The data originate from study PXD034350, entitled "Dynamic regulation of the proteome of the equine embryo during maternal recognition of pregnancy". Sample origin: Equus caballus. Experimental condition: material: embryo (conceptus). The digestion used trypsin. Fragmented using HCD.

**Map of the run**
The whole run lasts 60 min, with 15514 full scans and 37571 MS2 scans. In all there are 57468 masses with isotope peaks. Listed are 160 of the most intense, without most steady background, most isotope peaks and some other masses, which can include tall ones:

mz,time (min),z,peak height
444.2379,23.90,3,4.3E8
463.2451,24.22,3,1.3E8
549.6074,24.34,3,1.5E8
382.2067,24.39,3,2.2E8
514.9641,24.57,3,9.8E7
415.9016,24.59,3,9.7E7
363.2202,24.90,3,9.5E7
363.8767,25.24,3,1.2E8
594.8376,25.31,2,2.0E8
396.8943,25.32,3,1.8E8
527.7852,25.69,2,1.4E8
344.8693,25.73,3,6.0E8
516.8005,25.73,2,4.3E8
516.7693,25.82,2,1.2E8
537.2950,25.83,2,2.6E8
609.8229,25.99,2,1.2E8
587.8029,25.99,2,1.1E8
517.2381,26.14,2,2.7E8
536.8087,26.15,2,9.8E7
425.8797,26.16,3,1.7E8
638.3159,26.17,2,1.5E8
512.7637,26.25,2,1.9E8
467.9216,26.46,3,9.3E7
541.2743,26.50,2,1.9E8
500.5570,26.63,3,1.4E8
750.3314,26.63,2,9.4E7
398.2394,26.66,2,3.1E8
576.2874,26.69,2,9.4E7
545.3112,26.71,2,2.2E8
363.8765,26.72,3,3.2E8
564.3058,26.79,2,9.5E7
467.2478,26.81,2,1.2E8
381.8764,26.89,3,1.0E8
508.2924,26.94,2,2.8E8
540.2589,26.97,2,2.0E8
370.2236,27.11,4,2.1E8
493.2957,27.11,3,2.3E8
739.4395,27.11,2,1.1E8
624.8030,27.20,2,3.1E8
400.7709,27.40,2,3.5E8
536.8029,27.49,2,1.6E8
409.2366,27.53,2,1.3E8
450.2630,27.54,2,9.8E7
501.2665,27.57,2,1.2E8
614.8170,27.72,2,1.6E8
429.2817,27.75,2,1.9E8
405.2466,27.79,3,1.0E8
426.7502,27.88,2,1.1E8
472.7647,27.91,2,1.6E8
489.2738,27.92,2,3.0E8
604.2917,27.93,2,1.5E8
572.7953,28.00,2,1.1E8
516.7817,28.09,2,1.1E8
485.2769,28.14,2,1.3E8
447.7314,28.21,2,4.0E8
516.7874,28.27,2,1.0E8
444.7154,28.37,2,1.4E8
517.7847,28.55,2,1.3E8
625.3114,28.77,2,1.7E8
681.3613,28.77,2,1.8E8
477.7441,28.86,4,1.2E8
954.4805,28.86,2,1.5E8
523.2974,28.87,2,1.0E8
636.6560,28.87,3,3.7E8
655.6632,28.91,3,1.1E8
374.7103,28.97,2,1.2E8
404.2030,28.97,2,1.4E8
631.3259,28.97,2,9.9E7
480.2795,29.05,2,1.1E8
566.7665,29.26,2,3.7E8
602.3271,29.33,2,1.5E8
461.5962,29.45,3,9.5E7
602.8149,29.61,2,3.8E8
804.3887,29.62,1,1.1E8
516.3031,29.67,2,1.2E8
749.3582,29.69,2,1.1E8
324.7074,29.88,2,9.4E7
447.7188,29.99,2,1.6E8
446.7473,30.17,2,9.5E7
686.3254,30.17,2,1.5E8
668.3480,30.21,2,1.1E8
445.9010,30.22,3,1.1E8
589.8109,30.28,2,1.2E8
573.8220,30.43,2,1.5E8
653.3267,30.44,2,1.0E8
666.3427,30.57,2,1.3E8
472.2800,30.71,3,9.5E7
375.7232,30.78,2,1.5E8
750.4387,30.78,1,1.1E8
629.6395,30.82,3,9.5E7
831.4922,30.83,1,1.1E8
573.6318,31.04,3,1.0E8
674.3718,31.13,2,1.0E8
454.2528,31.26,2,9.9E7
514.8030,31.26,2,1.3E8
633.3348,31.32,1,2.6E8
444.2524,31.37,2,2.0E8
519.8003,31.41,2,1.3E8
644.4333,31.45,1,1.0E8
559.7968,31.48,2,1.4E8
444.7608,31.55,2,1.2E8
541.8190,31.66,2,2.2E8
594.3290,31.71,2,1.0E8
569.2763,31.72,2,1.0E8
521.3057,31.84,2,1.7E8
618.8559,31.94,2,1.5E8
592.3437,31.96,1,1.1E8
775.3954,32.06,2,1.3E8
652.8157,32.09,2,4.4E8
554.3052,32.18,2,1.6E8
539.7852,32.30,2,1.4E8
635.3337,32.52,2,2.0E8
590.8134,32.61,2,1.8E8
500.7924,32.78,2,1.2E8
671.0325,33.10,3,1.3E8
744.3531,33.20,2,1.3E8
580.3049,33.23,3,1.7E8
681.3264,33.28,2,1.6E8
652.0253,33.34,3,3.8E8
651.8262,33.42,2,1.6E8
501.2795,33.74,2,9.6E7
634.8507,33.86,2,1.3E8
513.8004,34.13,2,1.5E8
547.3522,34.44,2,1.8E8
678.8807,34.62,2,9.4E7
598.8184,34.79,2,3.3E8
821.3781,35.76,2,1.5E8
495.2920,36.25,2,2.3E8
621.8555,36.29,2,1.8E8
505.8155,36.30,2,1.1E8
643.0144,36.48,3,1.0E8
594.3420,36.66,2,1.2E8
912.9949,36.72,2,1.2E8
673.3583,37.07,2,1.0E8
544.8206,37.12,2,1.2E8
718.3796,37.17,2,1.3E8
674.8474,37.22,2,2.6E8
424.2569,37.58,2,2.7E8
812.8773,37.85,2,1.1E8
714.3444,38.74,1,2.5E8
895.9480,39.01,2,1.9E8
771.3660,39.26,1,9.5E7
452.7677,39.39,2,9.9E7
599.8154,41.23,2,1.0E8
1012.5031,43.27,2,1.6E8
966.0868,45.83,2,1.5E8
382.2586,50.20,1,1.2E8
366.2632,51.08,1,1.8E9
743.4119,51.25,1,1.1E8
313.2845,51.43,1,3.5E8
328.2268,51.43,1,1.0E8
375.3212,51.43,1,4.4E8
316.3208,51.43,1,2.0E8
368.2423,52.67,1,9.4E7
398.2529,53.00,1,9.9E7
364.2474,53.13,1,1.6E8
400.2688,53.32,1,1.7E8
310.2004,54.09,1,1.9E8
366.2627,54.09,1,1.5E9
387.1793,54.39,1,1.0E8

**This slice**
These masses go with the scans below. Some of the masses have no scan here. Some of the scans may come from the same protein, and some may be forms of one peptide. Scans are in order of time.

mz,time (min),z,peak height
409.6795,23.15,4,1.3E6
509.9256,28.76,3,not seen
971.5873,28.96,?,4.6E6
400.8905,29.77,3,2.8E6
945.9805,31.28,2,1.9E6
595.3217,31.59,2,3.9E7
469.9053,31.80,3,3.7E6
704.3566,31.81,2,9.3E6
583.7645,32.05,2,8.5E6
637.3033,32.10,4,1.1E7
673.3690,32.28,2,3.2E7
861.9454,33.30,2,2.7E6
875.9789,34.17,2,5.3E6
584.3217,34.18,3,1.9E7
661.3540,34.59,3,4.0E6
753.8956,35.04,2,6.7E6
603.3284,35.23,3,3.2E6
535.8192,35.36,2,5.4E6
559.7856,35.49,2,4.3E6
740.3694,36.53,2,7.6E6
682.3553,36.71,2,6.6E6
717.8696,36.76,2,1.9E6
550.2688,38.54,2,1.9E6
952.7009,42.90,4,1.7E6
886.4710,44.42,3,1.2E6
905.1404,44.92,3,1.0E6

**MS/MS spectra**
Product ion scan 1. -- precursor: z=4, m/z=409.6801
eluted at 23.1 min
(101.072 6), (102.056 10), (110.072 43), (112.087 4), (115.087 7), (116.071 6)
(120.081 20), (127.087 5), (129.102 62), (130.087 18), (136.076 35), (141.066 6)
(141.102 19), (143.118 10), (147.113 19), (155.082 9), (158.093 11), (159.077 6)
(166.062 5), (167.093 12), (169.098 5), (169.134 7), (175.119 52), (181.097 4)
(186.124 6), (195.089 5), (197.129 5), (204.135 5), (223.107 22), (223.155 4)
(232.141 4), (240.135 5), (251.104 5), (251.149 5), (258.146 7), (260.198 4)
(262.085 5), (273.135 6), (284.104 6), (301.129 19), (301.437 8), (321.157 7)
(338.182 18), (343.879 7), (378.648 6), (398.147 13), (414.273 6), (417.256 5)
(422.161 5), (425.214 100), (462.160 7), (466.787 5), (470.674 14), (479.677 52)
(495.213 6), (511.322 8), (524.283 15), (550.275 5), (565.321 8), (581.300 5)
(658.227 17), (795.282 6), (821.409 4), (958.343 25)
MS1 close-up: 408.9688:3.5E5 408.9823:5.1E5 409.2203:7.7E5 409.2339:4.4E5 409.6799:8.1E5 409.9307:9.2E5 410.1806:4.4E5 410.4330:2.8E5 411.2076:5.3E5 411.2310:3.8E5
Suggested sequence: none found

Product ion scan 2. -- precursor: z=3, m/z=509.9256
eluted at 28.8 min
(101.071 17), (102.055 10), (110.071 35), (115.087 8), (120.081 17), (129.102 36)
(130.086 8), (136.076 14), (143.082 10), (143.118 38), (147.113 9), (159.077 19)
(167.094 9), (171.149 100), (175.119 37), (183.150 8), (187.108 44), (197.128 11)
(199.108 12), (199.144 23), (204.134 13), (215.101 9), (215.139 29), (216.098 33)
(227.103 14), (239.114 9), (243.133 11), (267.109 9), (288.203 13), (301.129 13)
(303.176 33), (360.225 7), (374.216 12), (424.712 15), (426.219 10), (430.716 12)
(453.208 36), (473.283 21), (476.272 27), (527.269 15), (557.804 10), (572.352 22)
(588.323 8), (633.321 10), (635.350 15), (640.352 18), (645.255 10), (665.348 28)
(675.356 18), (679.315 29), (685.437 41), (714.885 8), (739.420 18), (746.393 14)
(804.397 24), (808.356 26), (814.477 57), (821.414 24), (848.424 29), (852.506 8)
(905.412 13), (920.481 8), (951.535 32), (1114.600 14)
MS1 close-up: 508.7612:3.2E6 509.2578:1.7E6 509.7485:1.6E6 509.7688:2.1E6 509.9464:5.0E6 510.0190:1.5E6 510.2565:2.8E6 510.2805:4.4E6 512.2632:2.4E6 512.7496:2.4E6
Suggested sequence: LEGC[Carbamidomethyl]SEIVLTHGGR
ID confidence: 0.90
Source protein: 3'-phosphoadenosine 5'-phosphosulfate synthase 2 (PAPSS2, A0A3Q2HJZ9)
What each peak is: {"E immonium": 102.055, "H immonium": 110.071, "y1": 175.119, "a2": 215.139, "b2": 243.133, "y4": 426.219, "y5": 527.269, "y6": 640.352, "y7": 739.420, "y8": 852.506}
Probable second peptide in the scan: VVSQYHELVVQAR [z=3] - b2 199.144, y3 374.216, y4 473.283, y5 572.352, y6 685.437, y7 814.477, y8 951.535, y9 1114.600

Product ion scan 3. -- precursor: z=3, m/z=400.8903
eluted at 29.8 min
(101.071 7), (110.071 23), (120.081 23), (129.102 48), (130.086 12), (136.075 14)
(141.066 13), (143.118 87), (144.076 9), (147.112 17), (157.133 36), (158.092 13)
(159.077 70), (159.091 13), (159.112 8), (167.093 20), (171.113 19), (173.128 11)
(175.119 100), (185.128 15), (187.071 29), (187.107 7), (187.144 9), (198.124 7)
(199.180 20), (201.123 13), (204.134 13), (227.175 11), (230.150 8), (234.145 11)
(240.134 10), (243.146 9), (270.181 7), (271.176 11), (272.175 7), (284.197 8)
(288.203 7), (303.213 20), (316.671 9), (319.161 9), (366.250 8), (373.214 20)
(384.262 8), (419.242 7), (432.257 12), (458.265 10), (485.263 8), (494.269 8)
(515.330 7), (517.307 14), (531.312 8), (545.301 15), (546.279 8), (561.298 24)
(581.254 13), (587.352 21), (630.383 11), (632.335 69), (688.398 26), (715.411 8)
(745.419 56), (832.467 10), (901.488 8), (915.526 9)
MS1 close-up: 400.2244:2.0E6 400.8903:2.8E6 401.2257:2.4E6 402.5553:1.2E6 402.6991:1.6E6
Suggested sequence: DAVGILAEEKR
ID confidence: 0.99
Source protein: Aromatase (CYP19A1, O46512)
What each peak is: {"y1-NH3": 158.092, "a2": 159.077, "y1": 175.119, "b2": 187.071, "int(VGI)": 270.181, "int(GIL)": 284.197, "y2": 303.213, "y5^2+": 316.671, "y6^2+": 373.214, "y3": 432.257, "y8^2+": 458.265, "y4": 561.298, "y5": 632.335, "y6": 745.419, "y8": 915.526}

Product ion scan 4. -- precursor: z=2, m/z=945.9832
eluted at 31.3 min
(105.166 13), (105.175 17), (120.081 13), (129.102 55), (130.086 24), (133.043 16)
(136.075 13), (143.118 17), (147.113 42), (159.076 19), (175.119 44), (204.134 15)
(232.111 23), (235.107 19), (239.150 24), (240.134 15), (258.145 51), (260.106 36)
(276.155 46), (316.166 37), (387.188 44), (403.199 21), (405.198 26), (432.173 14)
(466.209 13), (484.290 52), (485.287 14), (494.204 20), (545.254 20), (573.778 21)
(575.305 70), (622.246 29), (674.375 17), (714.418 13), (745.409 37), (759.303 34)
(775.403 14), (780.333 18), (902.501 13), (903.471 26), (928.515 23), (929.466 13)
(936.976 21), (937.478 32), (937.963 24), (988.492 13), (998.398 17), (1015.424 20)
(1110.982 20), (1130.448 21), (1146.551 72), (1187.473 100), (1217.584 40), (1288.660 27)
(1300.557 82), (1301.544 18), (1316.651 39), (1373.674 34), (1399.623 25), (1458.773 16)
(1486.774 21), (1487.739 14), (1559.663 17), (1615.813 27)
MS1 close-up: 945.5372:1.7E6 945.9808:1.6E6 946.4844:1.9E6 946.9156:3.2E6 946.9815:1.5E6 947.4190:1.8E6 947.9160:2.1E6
Suggested sequence: VRIDQYQGADAVGLEEK
ID confidence: 0.99
Source protein: Thioredoxin-like protein 1 (TXNL1, F6WYZ3)
What each peak is: {"y1-H2O": 129.102, "y1-NH3": 130.086, "Y immonium": 136.075, "y1": 147.113, "b2-NH3": 239.150, "y2-H2O": 258.145, "y2": 276.155, "y3-H2O": 387.188, "y3": 405.198, "b4": 484.290, "b10^2+": 573.778, "y5": 575.305, "y6": 674.375, "y7": 745.409, "b6": 775.403, "b7": 903.471, "parent-H2O^2+": 936.976, "parent-NH3^2+": 937.478, "y10": 988.492, "b10": 1146.551, "b11": 1217.584, "a12": 1288.660, "b12": 1316.651, "b13": 1373.674, "a14": 1458.773, "b14": 1486.774, "b15": 1615.813}
Probable second peptide in the scan: FSVC[Carbamidomethyl]VLGDQQHC[Carbamidomethyl]DEAK [z=2] - b2 235.107, b4 494.204, y5 622.246, y6 759.303, y8 1015.424, y9 1130.448, y10 1187.473, y11 1300.557, y12 1399.623, y13 1559.663

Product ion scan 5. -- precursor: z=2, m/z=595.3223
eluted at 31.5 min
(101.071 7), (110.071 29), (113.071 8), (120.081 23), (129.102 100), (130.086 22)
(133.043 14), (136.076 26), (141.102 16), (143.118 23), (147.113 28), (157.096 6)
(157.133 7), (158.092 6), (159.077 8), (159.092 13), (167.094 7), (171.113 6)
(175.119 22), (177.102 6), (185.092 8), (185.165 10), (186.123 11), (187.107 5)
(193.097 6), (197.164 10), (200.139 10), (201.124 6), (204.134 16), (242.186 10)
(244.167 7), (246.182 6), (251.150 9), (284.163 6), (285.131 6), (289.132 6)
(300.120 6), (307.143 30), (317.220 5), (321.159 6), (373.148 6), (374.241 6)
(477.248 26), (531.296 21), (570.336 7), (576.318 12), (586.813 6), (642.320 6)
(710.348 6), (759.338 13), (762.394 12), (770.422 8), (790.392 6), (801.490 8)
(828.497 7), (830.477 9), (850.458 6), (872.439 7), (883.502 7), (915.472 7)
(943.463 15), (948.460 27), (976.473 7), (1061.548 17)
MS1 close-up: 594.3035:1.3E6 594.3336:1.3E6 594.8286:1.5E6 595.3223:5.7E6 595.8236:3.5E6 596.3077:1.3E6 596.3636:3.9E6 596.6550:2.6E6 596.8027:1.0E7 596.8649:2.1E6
Suggested sequence: KLGEWVGLC[Carbamidomethyl]K
ID confidence: 0.99
Source protein: 40S ribosomal protein S12 (RPS12, A0A3Q2I8Q1)
What each peak is: {"y1-H2O": 129.102, "y1-NH3": 130.086, "C(cam) immonium": 133.043, "y1": 147.113, "W immonium": 159.092, "b2": 242.186, "y2-H2O": 289.132, "y2": 307.143, "int(GEW)": 373.148, "y4": 477.248, "y5": 576.318, "parent-NH3^2+": 586.813, "y6": 762.394, "b7": 770.422, "b8": 883.502, "y8": 948.460, "y9": 1061.548}

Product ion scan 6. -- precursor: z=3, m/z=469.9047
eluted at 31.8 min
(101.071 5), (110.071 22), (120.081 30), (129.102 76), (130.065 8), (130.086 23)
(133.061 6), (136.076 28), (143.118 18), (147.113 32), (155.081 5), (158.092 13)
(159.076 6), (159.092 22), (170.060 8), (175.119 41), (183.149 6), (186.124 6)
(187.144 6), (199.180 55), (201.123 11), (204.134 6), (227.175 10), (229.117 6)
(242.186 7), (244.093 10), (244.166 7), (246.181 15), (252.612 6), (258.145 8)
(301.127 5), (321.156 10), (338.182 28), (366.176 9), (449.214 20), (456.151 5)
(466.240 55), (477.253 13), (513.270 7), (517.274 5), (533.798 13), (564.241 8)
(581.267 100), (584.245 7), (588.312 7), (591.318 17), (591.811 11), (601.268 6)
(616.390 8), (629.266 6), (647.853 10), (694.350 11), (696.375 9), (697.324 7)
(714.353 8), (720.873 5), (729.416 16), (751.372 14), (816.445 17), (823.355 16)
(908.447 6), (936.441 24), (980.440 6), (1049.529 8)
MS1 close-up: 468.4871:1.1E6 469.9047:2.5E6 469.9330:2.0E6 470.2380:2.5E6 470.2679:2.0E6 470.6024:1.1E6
Suggested sequence: IKWNDGLDQYR
ID confidence: 0.98
Source protein: 3'-phosphoadenosine 5'-phosphosulfate synthase 2 (PAPSS2, A0A3Q2HJZ9)
What each peak is: {"Q immonium": 101.071, "Y immonium": 136.076, "y1-NH3": 158.092, "W immonium": 159.092, "y1": 175.119, "b2": 242.186, "y2-NH3": 321.156, "y2": 338.182, "y3-NH3": 449.214, "y3": 466.240, "y4-NH3": 564.241, "y4": 581.267, "y5": 694.350, "b6-NH3": 697.324, "b6": 714.353, "y6": 751.372, "y8": 980.440}

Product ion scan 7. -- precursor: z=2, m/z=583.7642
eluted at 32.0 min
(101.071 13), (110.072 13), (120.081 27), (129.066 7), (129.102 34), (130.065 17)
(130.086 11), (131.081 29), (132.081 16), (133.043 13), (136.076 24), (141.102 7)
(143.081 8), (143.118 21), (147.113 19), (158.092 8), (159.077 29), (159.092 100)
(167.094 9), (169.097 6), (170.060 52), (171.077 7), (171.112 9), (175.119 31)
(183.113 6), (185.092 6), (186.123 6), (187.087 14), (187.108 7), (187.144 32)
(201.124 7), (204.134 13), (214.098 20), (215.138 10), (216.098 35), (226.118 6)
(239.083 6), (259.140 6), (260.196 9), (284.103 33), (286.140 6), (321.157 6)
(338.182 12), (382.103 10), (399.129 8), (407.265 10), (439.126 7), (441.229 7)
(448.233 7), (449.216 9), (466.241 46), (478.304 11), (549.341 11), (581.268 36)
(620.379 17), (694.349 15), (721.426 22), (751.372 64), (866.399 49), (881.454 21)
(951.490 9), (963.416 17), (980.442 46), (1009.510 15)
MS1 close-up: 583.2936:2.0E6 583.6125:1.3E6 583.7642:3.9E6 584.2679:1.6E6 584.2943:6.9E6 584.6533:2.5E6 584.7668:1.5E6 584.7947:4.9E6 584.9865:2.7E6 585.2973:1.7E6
Against scan 6, this peptide measures about 241.18 Da lighter. Shared peaks include that scan's y1, y2, y3, y4, y5, y6 and y8.
Suggested sequence: WNDGLDQYR
ID confidence: 0.99
Source protein: 3'-phosphoadenosine 5'-phosphosulfate synthase 2 (PAPSS2, A0A3Q2HJZ9)
What each peak is: {"Q immonium": 101.071, "Y immonium": 136.076, "int(GL-CO)": 143.118, "y1-NH3": 158.092, "W immonium": 159.092, "int(GL)": 171.112, "y1": 175.119, "b2-NH3": 284.103, "int(DGL)": 286.140, "y2-NH3": 321.157, "y2": 338.182, "b3-NH3": 399.129, "y3-H2O": 448.233, "y3-NH3": 449.216, "y3": 466.241, "y4": 581.268, "y5": 694.349, "y6": 751.372, "y7": 866.399, "y8-NH3": 963.416, "y8": 980.442}
Probable second peptide in the scan: SAGAC[Carbamidomethyl]TAAAFLK [z=2] - y1 147.113, b2 159.077, b3 216.098, y2 260.196, y3 407.265, y4 478.304, y5 549.341, y6 620.379, y7 721.426, y8 881.454, y10 1009.510

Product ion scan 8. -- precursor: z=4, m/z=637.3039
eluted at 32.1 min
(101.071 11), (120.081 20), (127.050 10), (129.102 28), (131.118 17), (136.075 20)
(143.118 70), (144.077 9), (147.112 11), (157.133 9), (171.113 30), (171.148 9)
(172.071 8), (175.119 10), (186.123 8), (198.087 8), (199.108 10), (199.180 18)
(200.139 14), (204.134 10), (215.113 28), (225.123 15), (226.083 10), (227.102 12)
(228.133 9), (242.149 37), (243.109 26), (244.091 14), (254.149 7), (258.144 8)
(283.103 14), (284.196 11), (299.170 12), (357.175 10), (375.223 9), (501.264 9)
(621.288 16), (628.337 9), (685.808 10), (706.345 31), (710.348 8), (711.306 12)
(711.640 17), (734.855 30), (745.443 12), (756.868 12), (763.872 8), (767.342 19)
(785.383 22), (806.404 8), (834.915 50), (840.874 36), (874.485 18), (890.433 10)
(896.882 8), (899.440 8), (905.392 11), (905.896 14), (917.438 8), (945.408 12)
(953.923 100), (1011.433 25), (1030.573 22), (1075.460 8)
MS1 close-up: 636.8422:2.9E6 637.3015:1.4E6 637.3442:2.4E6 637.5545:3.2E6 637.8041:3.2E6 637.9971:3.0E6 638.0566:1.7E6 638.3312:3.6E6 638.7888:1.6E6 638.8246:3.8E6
Suggested sequence: VAILQDPEFYENRKEEYC[Carbamidomethyl]SR
ID confidence: 0.99
Source protein: 3'-phosphoadenosine 5'-phosphosulfate synthase 2 (PAPSS2, A0A3Q2HJZ9)
What each peak is: {"Q immonium": 101.071, "F immonium": 120.081, "Y immonium": 136.075, "a2": 143.118, "b2": 171.113, "y1": 175.119, "b3": 284.196, "int(LQD)": 357.175, "y9^2+": 621.288, "y10^2+": 685.808, "y11^2+": 767.342, "y12^2+": 840.874, "y13-NH3^2+": 896.882, "y13^2+": 905.392, "y13^2+ isotope": 905.896, "y14-NH3^2+": 945.408, "y14^2+": 953.923, "y15^2+": 1011.433, "y16^2+": 1075.460}

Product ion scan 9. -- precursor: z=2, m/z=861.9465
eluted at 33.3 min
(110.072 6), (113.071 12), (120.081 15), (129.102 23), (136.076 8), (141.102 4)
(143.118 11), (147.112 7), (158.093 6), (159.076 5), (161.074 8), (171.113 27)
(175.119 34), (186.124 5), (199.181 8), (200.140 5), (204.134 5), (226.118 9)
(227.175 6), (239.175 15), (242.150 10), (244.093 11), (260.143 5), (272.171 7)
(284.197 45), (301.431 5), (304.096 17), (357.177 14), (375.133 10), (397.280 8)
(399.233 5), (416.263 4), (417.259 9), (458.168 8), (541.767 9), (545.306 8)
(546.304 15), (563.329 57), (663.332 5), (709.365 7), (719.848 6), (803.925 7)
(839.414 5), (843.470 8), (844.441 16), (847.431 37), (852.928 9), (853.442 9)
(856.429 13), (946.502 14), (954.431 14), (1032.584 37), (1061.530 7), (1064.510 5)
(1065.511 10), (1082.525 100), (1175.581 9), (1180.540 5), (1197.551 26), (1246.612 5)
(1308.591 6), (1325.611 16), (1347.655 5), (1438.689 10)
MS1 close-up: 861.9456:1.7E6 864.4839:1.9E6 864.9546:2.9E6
Suggested sequence: VAILQDPEFYENRK with an M+1 precursor
ID confidence: 0.99
Source protein: 3'-phosphoadenosine 5'-phosphosulfate synthase 2 (PAPSS2, A0A3Q2HJZ9)
What each peak is: {"F immonium": 120.081, "y1-H2O": 129.102, "Y immonium": 136.076, "a2": 143.118, "y1": 147.112, "b2": 171.113, "int(IL-CO)": 199.181, "int(IL)": 227.175, "int(LQ)": 242.150, "int(QD)": 244.093, "b3": 284.197, "int(LQD)": 357.177, "b4": 397.280, "y3": 417.259, "y8^2+": 541.767, "y4": 546.304, "y5": 709.365, "y11^2+": 719.848, "parent-NH3^2+": 852.928, "y6": 856.429, "y8-H2O": 1064.510, "y8-NH3": 1065.511, "y8": 1082.525, "y9": 1197.551, "y10-NH3": 1308.591, "y10": 1325.611, "y11": 1438.689}

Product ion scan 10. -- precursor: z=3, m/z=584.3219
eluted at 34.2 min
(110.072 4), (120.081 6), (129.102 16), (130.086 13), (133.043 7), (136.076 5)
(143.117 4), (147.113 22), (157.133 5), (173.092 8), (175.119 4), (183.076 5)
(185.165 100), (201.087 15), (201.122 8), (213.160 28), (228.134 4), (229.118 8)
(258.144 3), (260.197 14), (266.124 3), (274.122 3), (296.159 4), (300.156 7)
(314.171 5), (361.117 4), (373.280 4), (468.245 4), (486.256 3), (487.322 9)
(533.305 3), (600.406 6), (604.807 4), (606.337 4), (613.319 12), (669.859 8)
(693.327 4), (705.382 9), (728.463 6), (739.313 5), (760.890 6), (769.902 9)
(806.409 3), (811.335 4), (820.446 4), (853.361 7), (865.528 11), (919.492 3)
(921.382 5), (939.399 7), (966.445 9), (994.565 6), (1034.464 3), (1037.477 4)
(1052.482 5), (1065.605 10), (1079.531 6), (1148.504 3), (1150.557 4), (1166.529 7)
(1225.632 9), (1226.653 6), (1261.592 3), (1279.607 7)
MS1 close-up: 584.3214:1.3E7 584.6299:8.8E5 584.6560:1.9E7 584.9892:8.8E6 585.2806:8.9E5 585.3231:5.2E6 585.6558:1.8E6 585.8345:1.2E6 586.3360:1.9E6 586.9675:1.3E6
Suggested sequence: LVEALC[Carbamidomethyl]AEHQINLIK
ID confidence: 0.99
Source protein: 40S ribosomal protein S12 (RPS12, A0A3Q2I8Q1)
What each peak is: {"H immonium": 110.072, "y1-H2O": 129.102, "y1-NH3": 130.086, "C(cam) immonium": 133.043, "y1": 147.113, "int(EA-CO)": 173.092, "int(EA-H2O)": 183.076, "a2": 185.165, "int(EA)": 201.087, "int(VE-CO)": 201.122, "b2": 213.160, "int(IN)": 228.134, "int(VE)": 229.118, "y2": 260.197, "int(HQ)": 266.124, "int(LC[Carbamidomethyl])": 274.122, "int(EAL-H2O)": 296.159, "int(VEA)": 300.156, "int(EAL)": 314.171, "int(C[Carbamidomethyl]AE)": 361.117, "y3": 373.280, "y4": 487.322, "y9^2+": 533.305, "y5": 600.406, "y10-NH3^2+": 604.807, "y10^2+": 613.319, "y11^2+": 669.859, "y12^2+": 705.382, "y6": 728.463, "y13-H2O^2+": 760.890, "y13^2+": 769.902, "y7": 865.528, "y8": 994.565, "y9": 1065.605, "y10": 1225.632}

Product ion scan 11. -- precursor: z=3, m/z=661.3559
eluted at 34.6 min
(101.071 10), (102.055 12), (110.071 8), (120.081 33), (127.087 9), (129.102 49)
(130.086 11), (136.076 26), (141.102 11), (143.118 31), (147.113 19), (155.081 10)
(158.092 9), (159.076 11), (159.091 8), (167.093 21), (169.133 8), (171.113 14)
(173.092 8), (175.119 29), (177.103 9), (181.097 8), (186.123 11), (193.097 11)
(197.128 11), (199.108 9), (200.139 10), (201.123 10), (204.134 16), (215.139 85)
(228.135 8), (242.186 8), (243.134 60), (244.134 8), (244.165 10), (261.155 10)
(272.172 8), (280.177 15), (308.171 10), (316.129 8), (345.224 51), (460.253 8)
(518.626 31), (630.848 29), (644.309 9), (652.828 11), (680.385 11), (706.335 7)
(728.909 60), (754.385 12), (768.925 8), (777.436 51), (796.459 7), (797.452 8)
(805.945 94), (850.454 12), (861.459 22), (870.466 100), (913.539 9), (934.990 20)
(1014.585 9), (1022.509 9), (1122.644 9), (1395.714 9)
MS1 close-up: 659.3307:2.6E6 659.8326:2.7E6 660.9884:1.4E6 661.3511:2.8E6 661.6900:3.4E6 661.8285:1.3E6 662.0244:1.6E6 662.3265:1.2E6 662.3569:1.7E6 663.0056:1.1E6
Suggested sequence: LEEGPPVTTVLTREDGLR
ID confidence: 0.99
Source protein: Pyruvate dehydrogenase E1 component subunit alpha (PDHA1, F6WQM7)
What each peak is: {"E immonium": 102.055, "int(GP-CO)": 127.087, "int(GL-CO)": 143.118, "int(GP)": 155.081, "y1-NH3": 158.092, "int(PV-CO)": 169.133, "int(GL)": 171.113, "y1": 175.119, "int(PV)": 197.128, "int(VT)": 201.123, "a2": 215.139, "b2": 243.134, "y3": 345.224, "y4": 460.253, "y11^2+": 630.848, "y12^2+": 680.385, "y13^2+": 728.909, "y14-NH3^2+": 768.925, "y14^2+": 777.436, "y15^2+": 805.945, "y16-H2O^2+": 861.459, "y16^2+": 870.466, "y17^2+": 934.990}

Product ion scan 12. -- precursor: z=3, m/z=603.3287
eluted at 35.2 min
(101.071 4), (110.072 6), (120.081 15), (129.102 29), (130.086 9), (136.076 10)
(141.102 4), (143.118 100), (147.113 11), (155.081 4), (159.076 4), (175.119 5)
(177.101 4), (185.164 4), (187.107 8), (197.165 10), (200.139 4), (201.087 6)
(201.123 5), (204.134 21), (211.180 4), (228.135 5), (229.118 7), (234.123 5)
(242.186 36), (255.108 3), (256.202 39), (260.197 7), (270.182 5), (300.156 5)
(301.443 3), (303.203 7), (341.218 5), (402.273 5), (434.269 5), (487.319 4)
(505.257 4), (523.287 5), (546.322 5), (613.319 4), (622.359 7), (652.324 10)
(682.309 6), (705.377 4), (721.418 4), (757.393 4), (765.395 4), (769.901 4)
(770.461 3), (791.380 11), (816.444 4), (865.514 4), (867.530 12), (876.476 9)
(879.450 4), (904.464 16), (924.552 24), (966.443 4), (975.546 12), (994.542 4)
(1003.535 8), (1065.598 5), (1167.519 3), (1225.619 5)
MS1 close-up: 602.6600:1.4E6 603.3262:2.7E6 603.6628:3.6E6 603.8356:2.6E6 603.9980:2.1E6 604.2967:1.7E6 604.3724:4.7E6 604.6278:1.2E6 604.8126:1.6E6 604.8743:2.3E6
Relative to scan 10, the neutral mass is about 57.02 Da heavier. The peaks in common include that scan's y2, y4, y7, y9, y10, y10^2+, y12^2+ and y13^2+. Shifted by that mass: that scan's b2 to 270.182.
Suggested sequence: [Carbamidomethyl]-LVEALC[Carbamidomethyl]AEHQINLIK
ID confidence: 0.70
Alternatives: something else - 0.30
Source protein: 40S ribosomal protein S12 (RPS12, A0A3Q2I8Q1), if the peptide is right
What each peak is: {"Q immonium": 101.071, "H immonium": 110.072, "y1-H2O": 129.102, "y1-NH3": 130.086, "a1": 143.118, "y1": 147.113, "a2": 242.186, "y2": 260.197, "b2": 270.182, "int(VEA)": 300.156, "int(INL)": 341.218, "y4": 487.319, "y10^2+": 613.319, "b11-H2O^2+": 652.324, "y12^2+": 705.377, "y13^2+": 769.901, "y7": 865.514, "y9": 1065.598, "y10": 1225.619}

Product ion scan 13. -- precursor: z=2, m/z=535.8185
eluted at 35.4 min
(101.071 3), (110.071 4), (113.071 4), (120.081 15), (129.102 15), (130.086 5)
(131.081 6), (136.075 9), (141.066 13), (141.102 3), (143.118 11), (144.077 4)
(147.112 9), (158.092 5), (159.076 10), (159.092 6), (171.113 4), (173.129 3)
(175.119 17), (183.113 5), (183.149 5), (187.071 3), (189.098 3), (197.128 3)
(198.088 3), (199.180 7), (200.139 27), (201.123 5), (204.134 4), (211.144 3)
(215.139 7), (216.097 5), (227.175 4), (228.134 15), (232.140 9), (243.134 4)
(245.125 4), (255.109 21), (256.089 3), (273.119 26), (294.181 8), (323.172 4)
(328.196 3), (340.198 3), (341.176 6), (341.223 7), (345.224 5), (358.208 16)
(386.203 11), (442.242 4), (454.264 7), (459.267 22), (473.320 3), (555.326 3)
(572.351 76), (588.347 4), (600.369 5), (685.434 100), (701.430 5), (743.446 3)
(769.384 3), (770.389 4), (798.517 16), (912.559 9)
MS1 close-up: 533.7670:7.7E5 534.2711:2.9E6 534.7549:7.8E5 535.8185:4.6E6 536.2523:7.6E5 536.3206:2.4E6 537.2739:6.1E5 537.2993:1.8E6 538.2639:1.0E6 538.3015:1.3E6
Suggested sequence: GTNIILNIGR
ID confidence: 0.99
Source protein: Aromatase (CYP19A1, O46512)
What each peak is: {"a2": 131.081, "b2-H2O": 141.066, "int(IG-CO)": 143.118, "y1-NH3": 158.092, "b2": 159.076, "int(IG)": 171.113, "y1": 175.119, "int(TN-H2O)": 198.088, "int(II-CO)": 199.180, "int(NI-CO)": 200.139, "int(TN)": 216.097, "int(II)": 227.175, "int(NI)": 228.134, "y2": 232.140, "a3": 245.125, "b3-H2O": 255.109, "b3": 273.119, "y3-NH3": 328.196, "y3": 345.224, "a4": 358.208, "b4": 386.203, "y4-NH3": 442.242, "y4": 459.267, "y5-NH3": 555.326, "y5": 572.351, "y6": 685.434, "y7": 798.517, "y8": 912.559}

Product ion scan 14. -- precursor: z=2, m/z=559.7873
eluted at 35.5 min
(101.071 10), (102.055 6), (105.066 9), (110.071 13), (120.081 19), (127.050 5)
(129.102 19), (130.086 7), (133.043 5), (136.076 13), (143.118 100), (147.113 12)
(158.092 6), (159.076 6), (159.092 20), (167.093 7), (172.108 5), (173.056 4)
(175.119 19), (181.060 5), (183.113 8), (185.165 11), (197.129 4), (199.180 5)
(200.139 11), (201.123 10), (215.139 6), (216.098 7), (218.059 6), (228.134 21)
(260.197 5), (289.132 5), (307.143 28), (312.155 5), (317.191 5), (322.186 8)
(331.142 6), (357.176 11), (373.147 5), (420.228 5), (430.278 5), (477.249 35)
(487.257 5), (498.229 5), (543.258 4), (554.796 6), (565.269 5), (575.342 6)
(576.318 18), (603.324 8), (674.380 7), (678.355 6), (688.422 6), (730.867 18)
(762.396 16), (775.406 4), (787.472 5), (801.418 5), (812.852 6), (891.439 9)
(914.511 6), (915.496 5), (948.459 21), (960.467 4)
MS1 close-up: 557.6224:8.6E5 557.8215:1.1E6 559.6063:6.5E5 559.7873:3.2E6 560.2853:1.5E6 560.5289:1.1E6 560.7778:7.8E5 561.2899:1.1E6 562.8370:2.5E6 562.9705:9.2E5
Compared with scan 5, this peptide measures about 71.07 Da lighter. Shared peaks include scan 5's y1, y2, y4, y5, y6 and y8.
Suggested sequence: [Carbamidomethyl]-LGEWVGLC[Carbamidomethyl]K
ID confidence: 0.85
Alternatives: something else - 0.15
Source protein: 40S ribosomal protein S12 (RPS12, A0A3Q2I8Q1)
What each peak is: {"E immonium": 102.055, "y1-H2O": 129.102, "y1-NH3": 130.086, "C(cam) immonium": 133.043, "a1": 143.118, "y1": 147.113, "W immonium": 159.092, "a2": 200.139, "b2": 228.134, "y2-H2O": 289.132, "y2": 307.143, "int(GLC[Carbamidomethyl])": 331.142, "b3": 357.176, "y3": 420.228, "y4": 477.249, "b4": 543.258, "y5": 576.318, "y6": 762.396, "y7": 891.439, "y8": 948.459}

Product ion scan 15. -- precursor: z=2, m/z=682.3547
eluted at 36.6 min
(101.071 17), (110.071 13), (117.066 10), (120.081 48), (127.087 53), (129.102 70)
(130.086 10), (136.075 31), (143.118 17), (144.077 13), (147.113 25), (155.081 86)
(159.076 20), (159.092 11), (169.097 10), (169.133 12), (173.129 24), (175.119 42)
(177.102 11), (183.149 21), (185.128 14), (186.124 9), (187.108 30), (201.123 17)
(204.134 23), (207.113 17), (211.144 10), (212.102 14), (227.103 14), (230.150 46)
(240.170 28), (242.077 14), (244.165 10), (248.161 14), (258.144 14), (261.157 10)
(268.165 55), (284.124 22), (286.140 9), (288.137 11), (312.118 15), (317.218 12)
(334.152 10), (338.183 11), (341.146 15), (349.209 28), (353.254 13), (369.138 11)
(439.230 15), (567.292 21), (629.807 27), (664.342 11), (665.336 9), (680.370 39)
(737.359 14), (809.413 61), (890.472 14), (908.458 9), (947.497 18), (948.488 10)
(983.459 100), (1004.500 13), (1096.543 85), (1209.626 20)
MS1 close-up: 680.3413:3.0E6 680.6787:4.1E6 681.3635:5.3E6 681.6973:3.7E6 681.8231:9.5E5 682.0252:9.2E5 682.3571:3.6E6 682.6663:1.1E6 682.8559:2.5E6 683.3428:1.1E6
Suggested sequence: GPIVM[Carbamidomethyl]ELQTYR
ID confidence: 0.70
Alternatives: something else - 0.30
Source protein: a variant or close relative of Pyruvate dehydrogenase E1 component subunit alpha (PDHA1, F6WQM7), if the peptide is right
What each peak is: {"Q immonium": 101.071, "a2": 127.087, "Y immonium": 136.075, "b2": 155.081, "y1": 175.119, "a3": 240.170, "b3": 268.165, "y2": 338.183, "y3": 439.230, "y4": 567.292, "y5": 680.370, "y6": 809.413, "b8-NH3": 908.458, "y8": 1096.543, "y9": 1209.626}

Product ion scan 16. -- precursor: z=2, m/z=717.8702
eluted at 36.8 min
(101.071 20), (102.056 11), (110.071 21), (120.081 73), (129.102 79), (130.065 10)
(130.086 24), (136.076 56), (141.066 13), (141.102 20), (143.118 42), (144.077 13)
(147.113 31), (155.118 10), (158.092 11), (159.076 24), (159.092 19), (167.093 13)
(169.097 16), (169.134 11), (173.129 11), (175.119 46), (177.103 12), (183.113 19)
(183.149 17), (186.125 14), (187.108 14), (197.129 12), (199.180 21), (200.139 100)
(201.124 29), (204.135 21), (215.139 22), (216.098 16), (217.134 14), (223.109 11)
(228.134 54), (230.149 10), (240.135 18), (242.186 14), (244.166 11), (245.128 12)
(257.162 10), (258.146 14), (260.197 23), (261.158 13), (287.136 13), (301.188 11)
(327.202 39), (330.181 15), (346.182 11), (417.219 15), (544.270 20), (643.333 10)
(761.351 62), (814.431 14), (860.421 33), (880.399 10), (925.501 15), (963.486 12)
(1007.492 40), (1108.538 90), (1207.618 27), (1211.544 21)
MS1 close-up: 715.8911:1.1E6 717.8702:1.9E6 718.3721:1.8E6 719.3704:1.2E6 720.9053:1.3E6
Suggested sequence: NLVTFVSQEAGNR
ID confidence: 0.99
Source protein: Proteasome assembly chaperone 3 (PSMG3, A0A9L0SPB1)
What each peak is: {"Q immonium": 101.071, "E immonium": 102.056, "F immonium": 120.081, "y1-NH3": 158.092, "y1": 175.119, "a2": 200.139, "b2": 228.134, "b3": 327.202, "y3": 346.182, "y4": 417.219, "y7": 761.351, "y8": 860.421, "y9": 1007.492, "y10": 1108.538}

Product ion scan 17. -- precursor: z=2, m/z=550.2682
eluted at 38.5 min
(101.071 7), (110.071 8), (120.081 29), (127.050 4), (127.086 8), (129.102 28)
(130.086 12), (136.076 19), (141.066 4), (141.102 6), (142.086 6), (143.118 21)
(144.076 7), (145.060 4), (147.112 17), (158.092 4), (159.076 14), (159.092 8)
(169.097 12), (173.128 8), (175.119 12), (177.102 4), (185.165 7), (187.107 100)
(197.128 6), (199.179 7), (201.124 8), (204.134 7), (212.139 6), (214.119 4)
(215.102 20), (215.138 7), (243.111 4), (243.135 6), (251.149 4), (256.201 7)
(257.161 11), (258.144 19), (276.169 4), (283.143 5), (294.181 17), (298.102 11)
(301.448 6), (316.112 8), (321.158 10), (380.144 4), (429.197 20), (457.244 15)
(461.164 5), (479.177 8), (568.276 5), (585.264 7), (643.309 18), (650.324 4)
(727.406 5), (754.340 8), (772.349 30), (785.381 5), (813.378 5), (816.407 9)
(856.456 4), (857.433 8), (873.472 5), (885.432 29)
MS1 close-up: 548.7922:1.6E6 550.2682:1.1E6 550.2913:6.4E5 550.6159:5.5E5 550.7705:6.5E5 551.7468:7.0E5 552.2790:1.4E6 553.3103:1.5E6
Suggested sequence: DVIEE[Carbamidomethyl]YFK
ID confidence: 0.65
Alternatives: DVIE[Carbamidomethyl]EYFK - 0.10; something else - 0.25
These differ only in where the modification sits.
Source protein: 40S ribosomal protein S12 (RPS12, A0A3Q2I8Q1), if the peptide is right
What each peak is, assuming the first: {"F immonium": 120.081, "y1-H2O": 129.102, "y1-NH3": 130.086, "Y immonium": 136.076, "y1": 147.112, "a2": 187.107, "b2": 215.102, "int(IE-CO)": 215.138, "int(IE)": 243.135, "y2-H2O": 276.169, "y2": 294.181, "int(EE[Carbamidomethyl]-H2O)": 298.102, "int(EE[Carbamidomethyl])": 316.112, "int(IEE[Carbamidomethyl])": 429.197, "y3": 457.244, "int(EE[Carbamidomethyl]Y-H2O)": 461.164, "int(EE[Carbamidomethyl]Y)": 479.177, "y4": 643.309, "y5-H2O": 754.340, "y5": 772.349, "y6": 885.432}

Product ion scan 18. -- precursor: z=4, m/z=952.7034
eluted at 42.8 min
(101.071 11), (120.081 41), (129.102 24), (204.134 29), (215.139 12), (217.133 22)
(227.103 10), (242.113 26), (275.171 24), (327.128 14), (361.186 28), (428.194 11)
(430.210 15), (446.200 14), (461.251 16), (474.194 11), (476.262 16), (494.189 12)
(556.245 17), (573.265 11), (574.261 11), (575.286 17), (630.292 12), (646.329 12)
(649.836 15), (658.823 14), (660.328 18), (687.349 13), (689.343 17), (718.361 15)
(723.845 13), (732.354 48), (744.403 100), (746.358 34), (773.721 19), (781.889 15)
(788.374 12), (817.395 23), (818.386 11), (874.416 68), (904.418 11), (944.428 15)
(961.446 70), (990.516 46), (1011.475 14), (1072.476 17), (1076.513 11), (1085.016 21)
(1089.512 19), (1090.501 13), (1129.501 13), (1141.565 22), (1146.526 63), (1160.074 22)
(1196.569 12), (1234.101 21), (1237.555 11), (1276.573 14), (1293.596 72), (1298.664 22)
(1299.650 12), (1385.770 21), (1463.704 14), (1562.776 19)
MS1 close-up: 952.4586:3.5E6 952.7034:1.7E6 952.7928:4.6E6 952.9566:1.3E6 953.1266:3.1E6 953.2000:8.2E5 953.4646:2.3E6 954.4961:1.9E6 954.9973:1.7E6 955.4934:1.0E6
Suggested sequence: unidentified

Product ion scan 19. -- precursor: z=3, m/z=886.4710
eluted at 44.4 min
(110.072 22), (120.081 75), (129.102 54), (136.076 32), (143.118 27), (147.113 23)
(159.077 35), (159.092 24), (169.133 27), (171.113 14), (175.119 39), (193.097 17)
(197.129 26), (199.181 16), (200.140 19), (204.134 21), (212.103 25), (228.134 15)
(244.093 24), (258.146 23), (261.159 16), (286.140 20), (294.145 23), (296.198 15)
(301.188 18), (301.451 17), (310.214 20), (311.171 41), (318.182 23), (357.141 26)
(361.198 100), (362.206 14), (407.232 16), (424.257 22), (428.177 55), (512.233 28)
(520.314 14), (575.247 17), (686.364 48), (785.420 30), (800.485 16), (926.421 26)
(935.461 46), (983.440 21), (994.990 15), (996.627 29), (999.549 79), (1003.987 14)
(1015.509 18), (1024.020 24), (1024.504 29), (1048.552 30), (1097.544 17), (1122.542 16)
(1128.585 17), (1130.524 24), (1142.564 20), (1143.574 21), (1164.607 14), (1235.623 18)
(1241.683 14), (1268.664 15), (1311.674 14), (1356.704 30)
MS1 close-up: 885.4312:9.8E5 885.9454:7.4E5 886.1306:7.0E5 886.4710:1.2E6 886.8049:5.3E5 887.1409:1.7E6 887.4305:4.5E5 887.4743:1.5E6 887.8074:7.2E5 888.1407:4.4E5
Suggested sequence: NPVLLLHPLGGWTKDDDVPLDWR with an M+1 precursor
ID confidence: 0.90
Source protein: 3'-phosphoadenosine 5'-phosphosulfate synthase 2 (PAPSS2, A0A3Q2HJZ9)
What each peak is: {"H immonium": 110.072, "W immonium": 159.092, "y1": 175.119, "b2": 212.103, "int(LGG)": 228.134, "b3-NH3": 294.145, "int(PVL)": 310.214, "b3": 311.171, "y2": 361.198, "b4-NH3": 407.232, "b4": 424.257, "b5-NH3": 520.314, "y5": 686.364, "y6": 785.420, "y16^2+": 935.461, "y17-H2O^2+": 994.990, "y17^2+": 1003.987, "y9": 1130.524, "y20-H2O^2+": 1164.607}

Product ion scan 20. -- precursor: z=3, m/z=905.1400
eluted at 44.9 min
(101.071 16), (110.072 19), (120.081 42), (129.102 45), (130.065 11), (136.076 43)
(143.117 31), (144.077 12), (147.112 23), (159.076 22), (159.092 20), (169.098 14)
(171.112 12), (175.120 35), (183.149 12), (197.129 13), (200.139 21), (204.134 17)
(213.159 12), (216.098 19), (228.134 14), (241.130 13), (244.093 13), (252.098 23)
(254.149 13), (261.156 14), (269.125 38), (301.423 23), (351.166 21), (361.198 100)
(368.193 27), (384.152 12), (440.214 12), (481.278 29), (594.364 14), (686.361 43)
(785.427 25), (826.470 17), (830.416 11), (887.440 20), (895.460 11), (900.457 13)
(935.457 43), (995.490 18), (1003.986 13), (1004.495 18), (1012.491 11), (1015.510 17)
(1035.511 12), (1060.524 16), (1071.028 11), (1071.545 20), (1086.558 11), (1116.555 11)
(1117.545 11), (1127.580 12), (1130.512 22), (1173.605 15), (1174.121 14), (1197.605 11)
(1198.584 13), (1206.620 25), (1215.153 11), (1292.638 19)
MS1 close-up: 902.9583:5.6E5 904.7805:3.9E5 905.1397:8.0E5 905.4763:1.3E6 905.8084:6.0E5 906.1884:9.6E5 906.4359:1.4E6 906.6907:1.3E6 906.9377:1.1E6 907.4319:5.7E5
Suggested sequence: [Carbamidomethyl]-NPVLLLHPLGGWTKDDDVPLDWR
ID confidence: 0.45
Alternatives: something else - 0.55
Source protein: 3'-phosphoadenosine 5'-phosphosulfate synthase 2 (PAPSS2, A0A3Q2HJZ9), if the peptide is right
What each peak is: {"H immonium": 110.072, "int(LG-CO)": 143.117, "a1": 144.077, "W immonium": 159.092, "int(LG)": 171.112, "y1": 175.120, "int(PV)": 197.129, "int(VL)": 213.159, "int(LGG)": 228.134, "a2": 241.130, "b2-NH3": 252.098, "b2": 269.125, "b3-NH3": 351.166, "y2": 361.198, "b3": 368.193, "b4": 481.278, "b5": 594.364, "y5": 686.361, "y6": 785.427, "y7": 900.457, "y16^2+": 935.457, "y17-NH3^2+": 995.490, "y17^2+": 1003.986, "y17^2+ isotope": 1004.495, "y18^2+": 1060.524, "y9": 1130.512, "y20^2+": 1173.605}

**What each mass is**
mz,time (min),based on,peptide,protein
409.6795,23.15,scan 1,unknown,-
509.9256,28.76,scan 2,LEGC[Carbamidomethyl]SEIVLTHGGR,PAPSS2
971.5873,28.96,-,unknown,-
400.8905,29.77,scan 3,DAVGILAEEKR,CYP19A1
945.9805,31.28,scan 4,VRIDQYQGADAVGLEEK,TXNL1
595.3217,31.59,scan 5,KLGEWVGLC[Carbamidomethyl]K,RPS12
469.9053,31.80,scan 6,IKWNDGLDQYR,PAPSS2
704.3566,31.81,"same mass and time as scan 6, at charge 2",IKWNDGLDQYR,PAPSS2
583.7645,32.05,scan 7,WNDGLDQYR,PAPSS2
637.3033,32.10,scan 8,VAILQDPEFYENRKEEYC[Carbamidomethyl]SR,PAPSS2
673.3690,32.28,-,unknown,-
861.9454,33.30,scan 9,VAILQDPEFYENRK with an M+1 precursor,PAPSS2
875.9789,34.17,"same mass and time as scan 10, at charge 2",LVEALC[Carbamidomethyl]AEHQINLIK,RPS12
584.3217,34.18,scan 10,LVEALC[Carbamidomethyl]AEHQINLIK,RPS12
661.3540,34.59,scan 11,LEEGPPVTTVLTREDGLR,PDHA1
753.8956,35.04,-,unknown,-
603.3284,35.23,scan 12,[Carbamidomethyl]-LVEALC[Carbamidomethyl]AEHQINLIK (uncertain),"RPS12, if the peptide is right"
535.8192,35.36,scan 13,GTNIILNIGR,CYP19A1
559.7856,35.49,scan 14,[Carbamidomethyl]-LGEWVGLC[Carbamidomethyl]K,RPS12
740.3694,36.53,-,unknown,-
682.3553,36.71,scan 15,GPIVM[Carbamidomethyl]ELQTYR (uncertain),"a variant or close relative of PDHA1, if the peptide is right"
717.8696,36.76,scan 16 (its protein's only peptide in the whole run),NLVTFVSQEAGNR,PSMG3 (rests on one peptide)
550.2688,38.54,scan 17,DVIEE[Carbamidomethyl]YFK (uncertain),"RPS12, if the peptide is right"
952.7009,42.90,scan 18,unknown,-
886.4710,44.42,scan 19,NPVLLLHPLGGWTKDDDVPLDWR with an M+1 precursor,PAPSS2
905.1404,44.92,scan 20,[Carbamidomethyl]-NPVLLLHPLGGWTKDDDVPLDWR (only a guess),"PAPSS2, if the peptide is right"

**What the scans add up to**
- Scans 2, 6, 7, 8, 9 and 19: 6 peptides of 3'-phosphoadenosine 5'-phosphosulfate synthase 2 (PAPSS2, A0A3Q2HJZ9). These scans cover residues 315-328, 330-349, 382-392 and 441-463 of its 620 residues. Scan 20 may belong here too.
- Scans 3 and 13: 2 peptides of Aromatase (CYP19A1, O46512). These scans cover residues 253-263 and 391-400 of its 503 residues.
- Scans 5, 10 and 14: 3 peptides of 40S ribosomal protein S12 (RPS12, A0A3Q2I8Q1). These scans cover residues 98-112 and 118-127 of its 166 residues. Scans 12 and 17 may belong here too.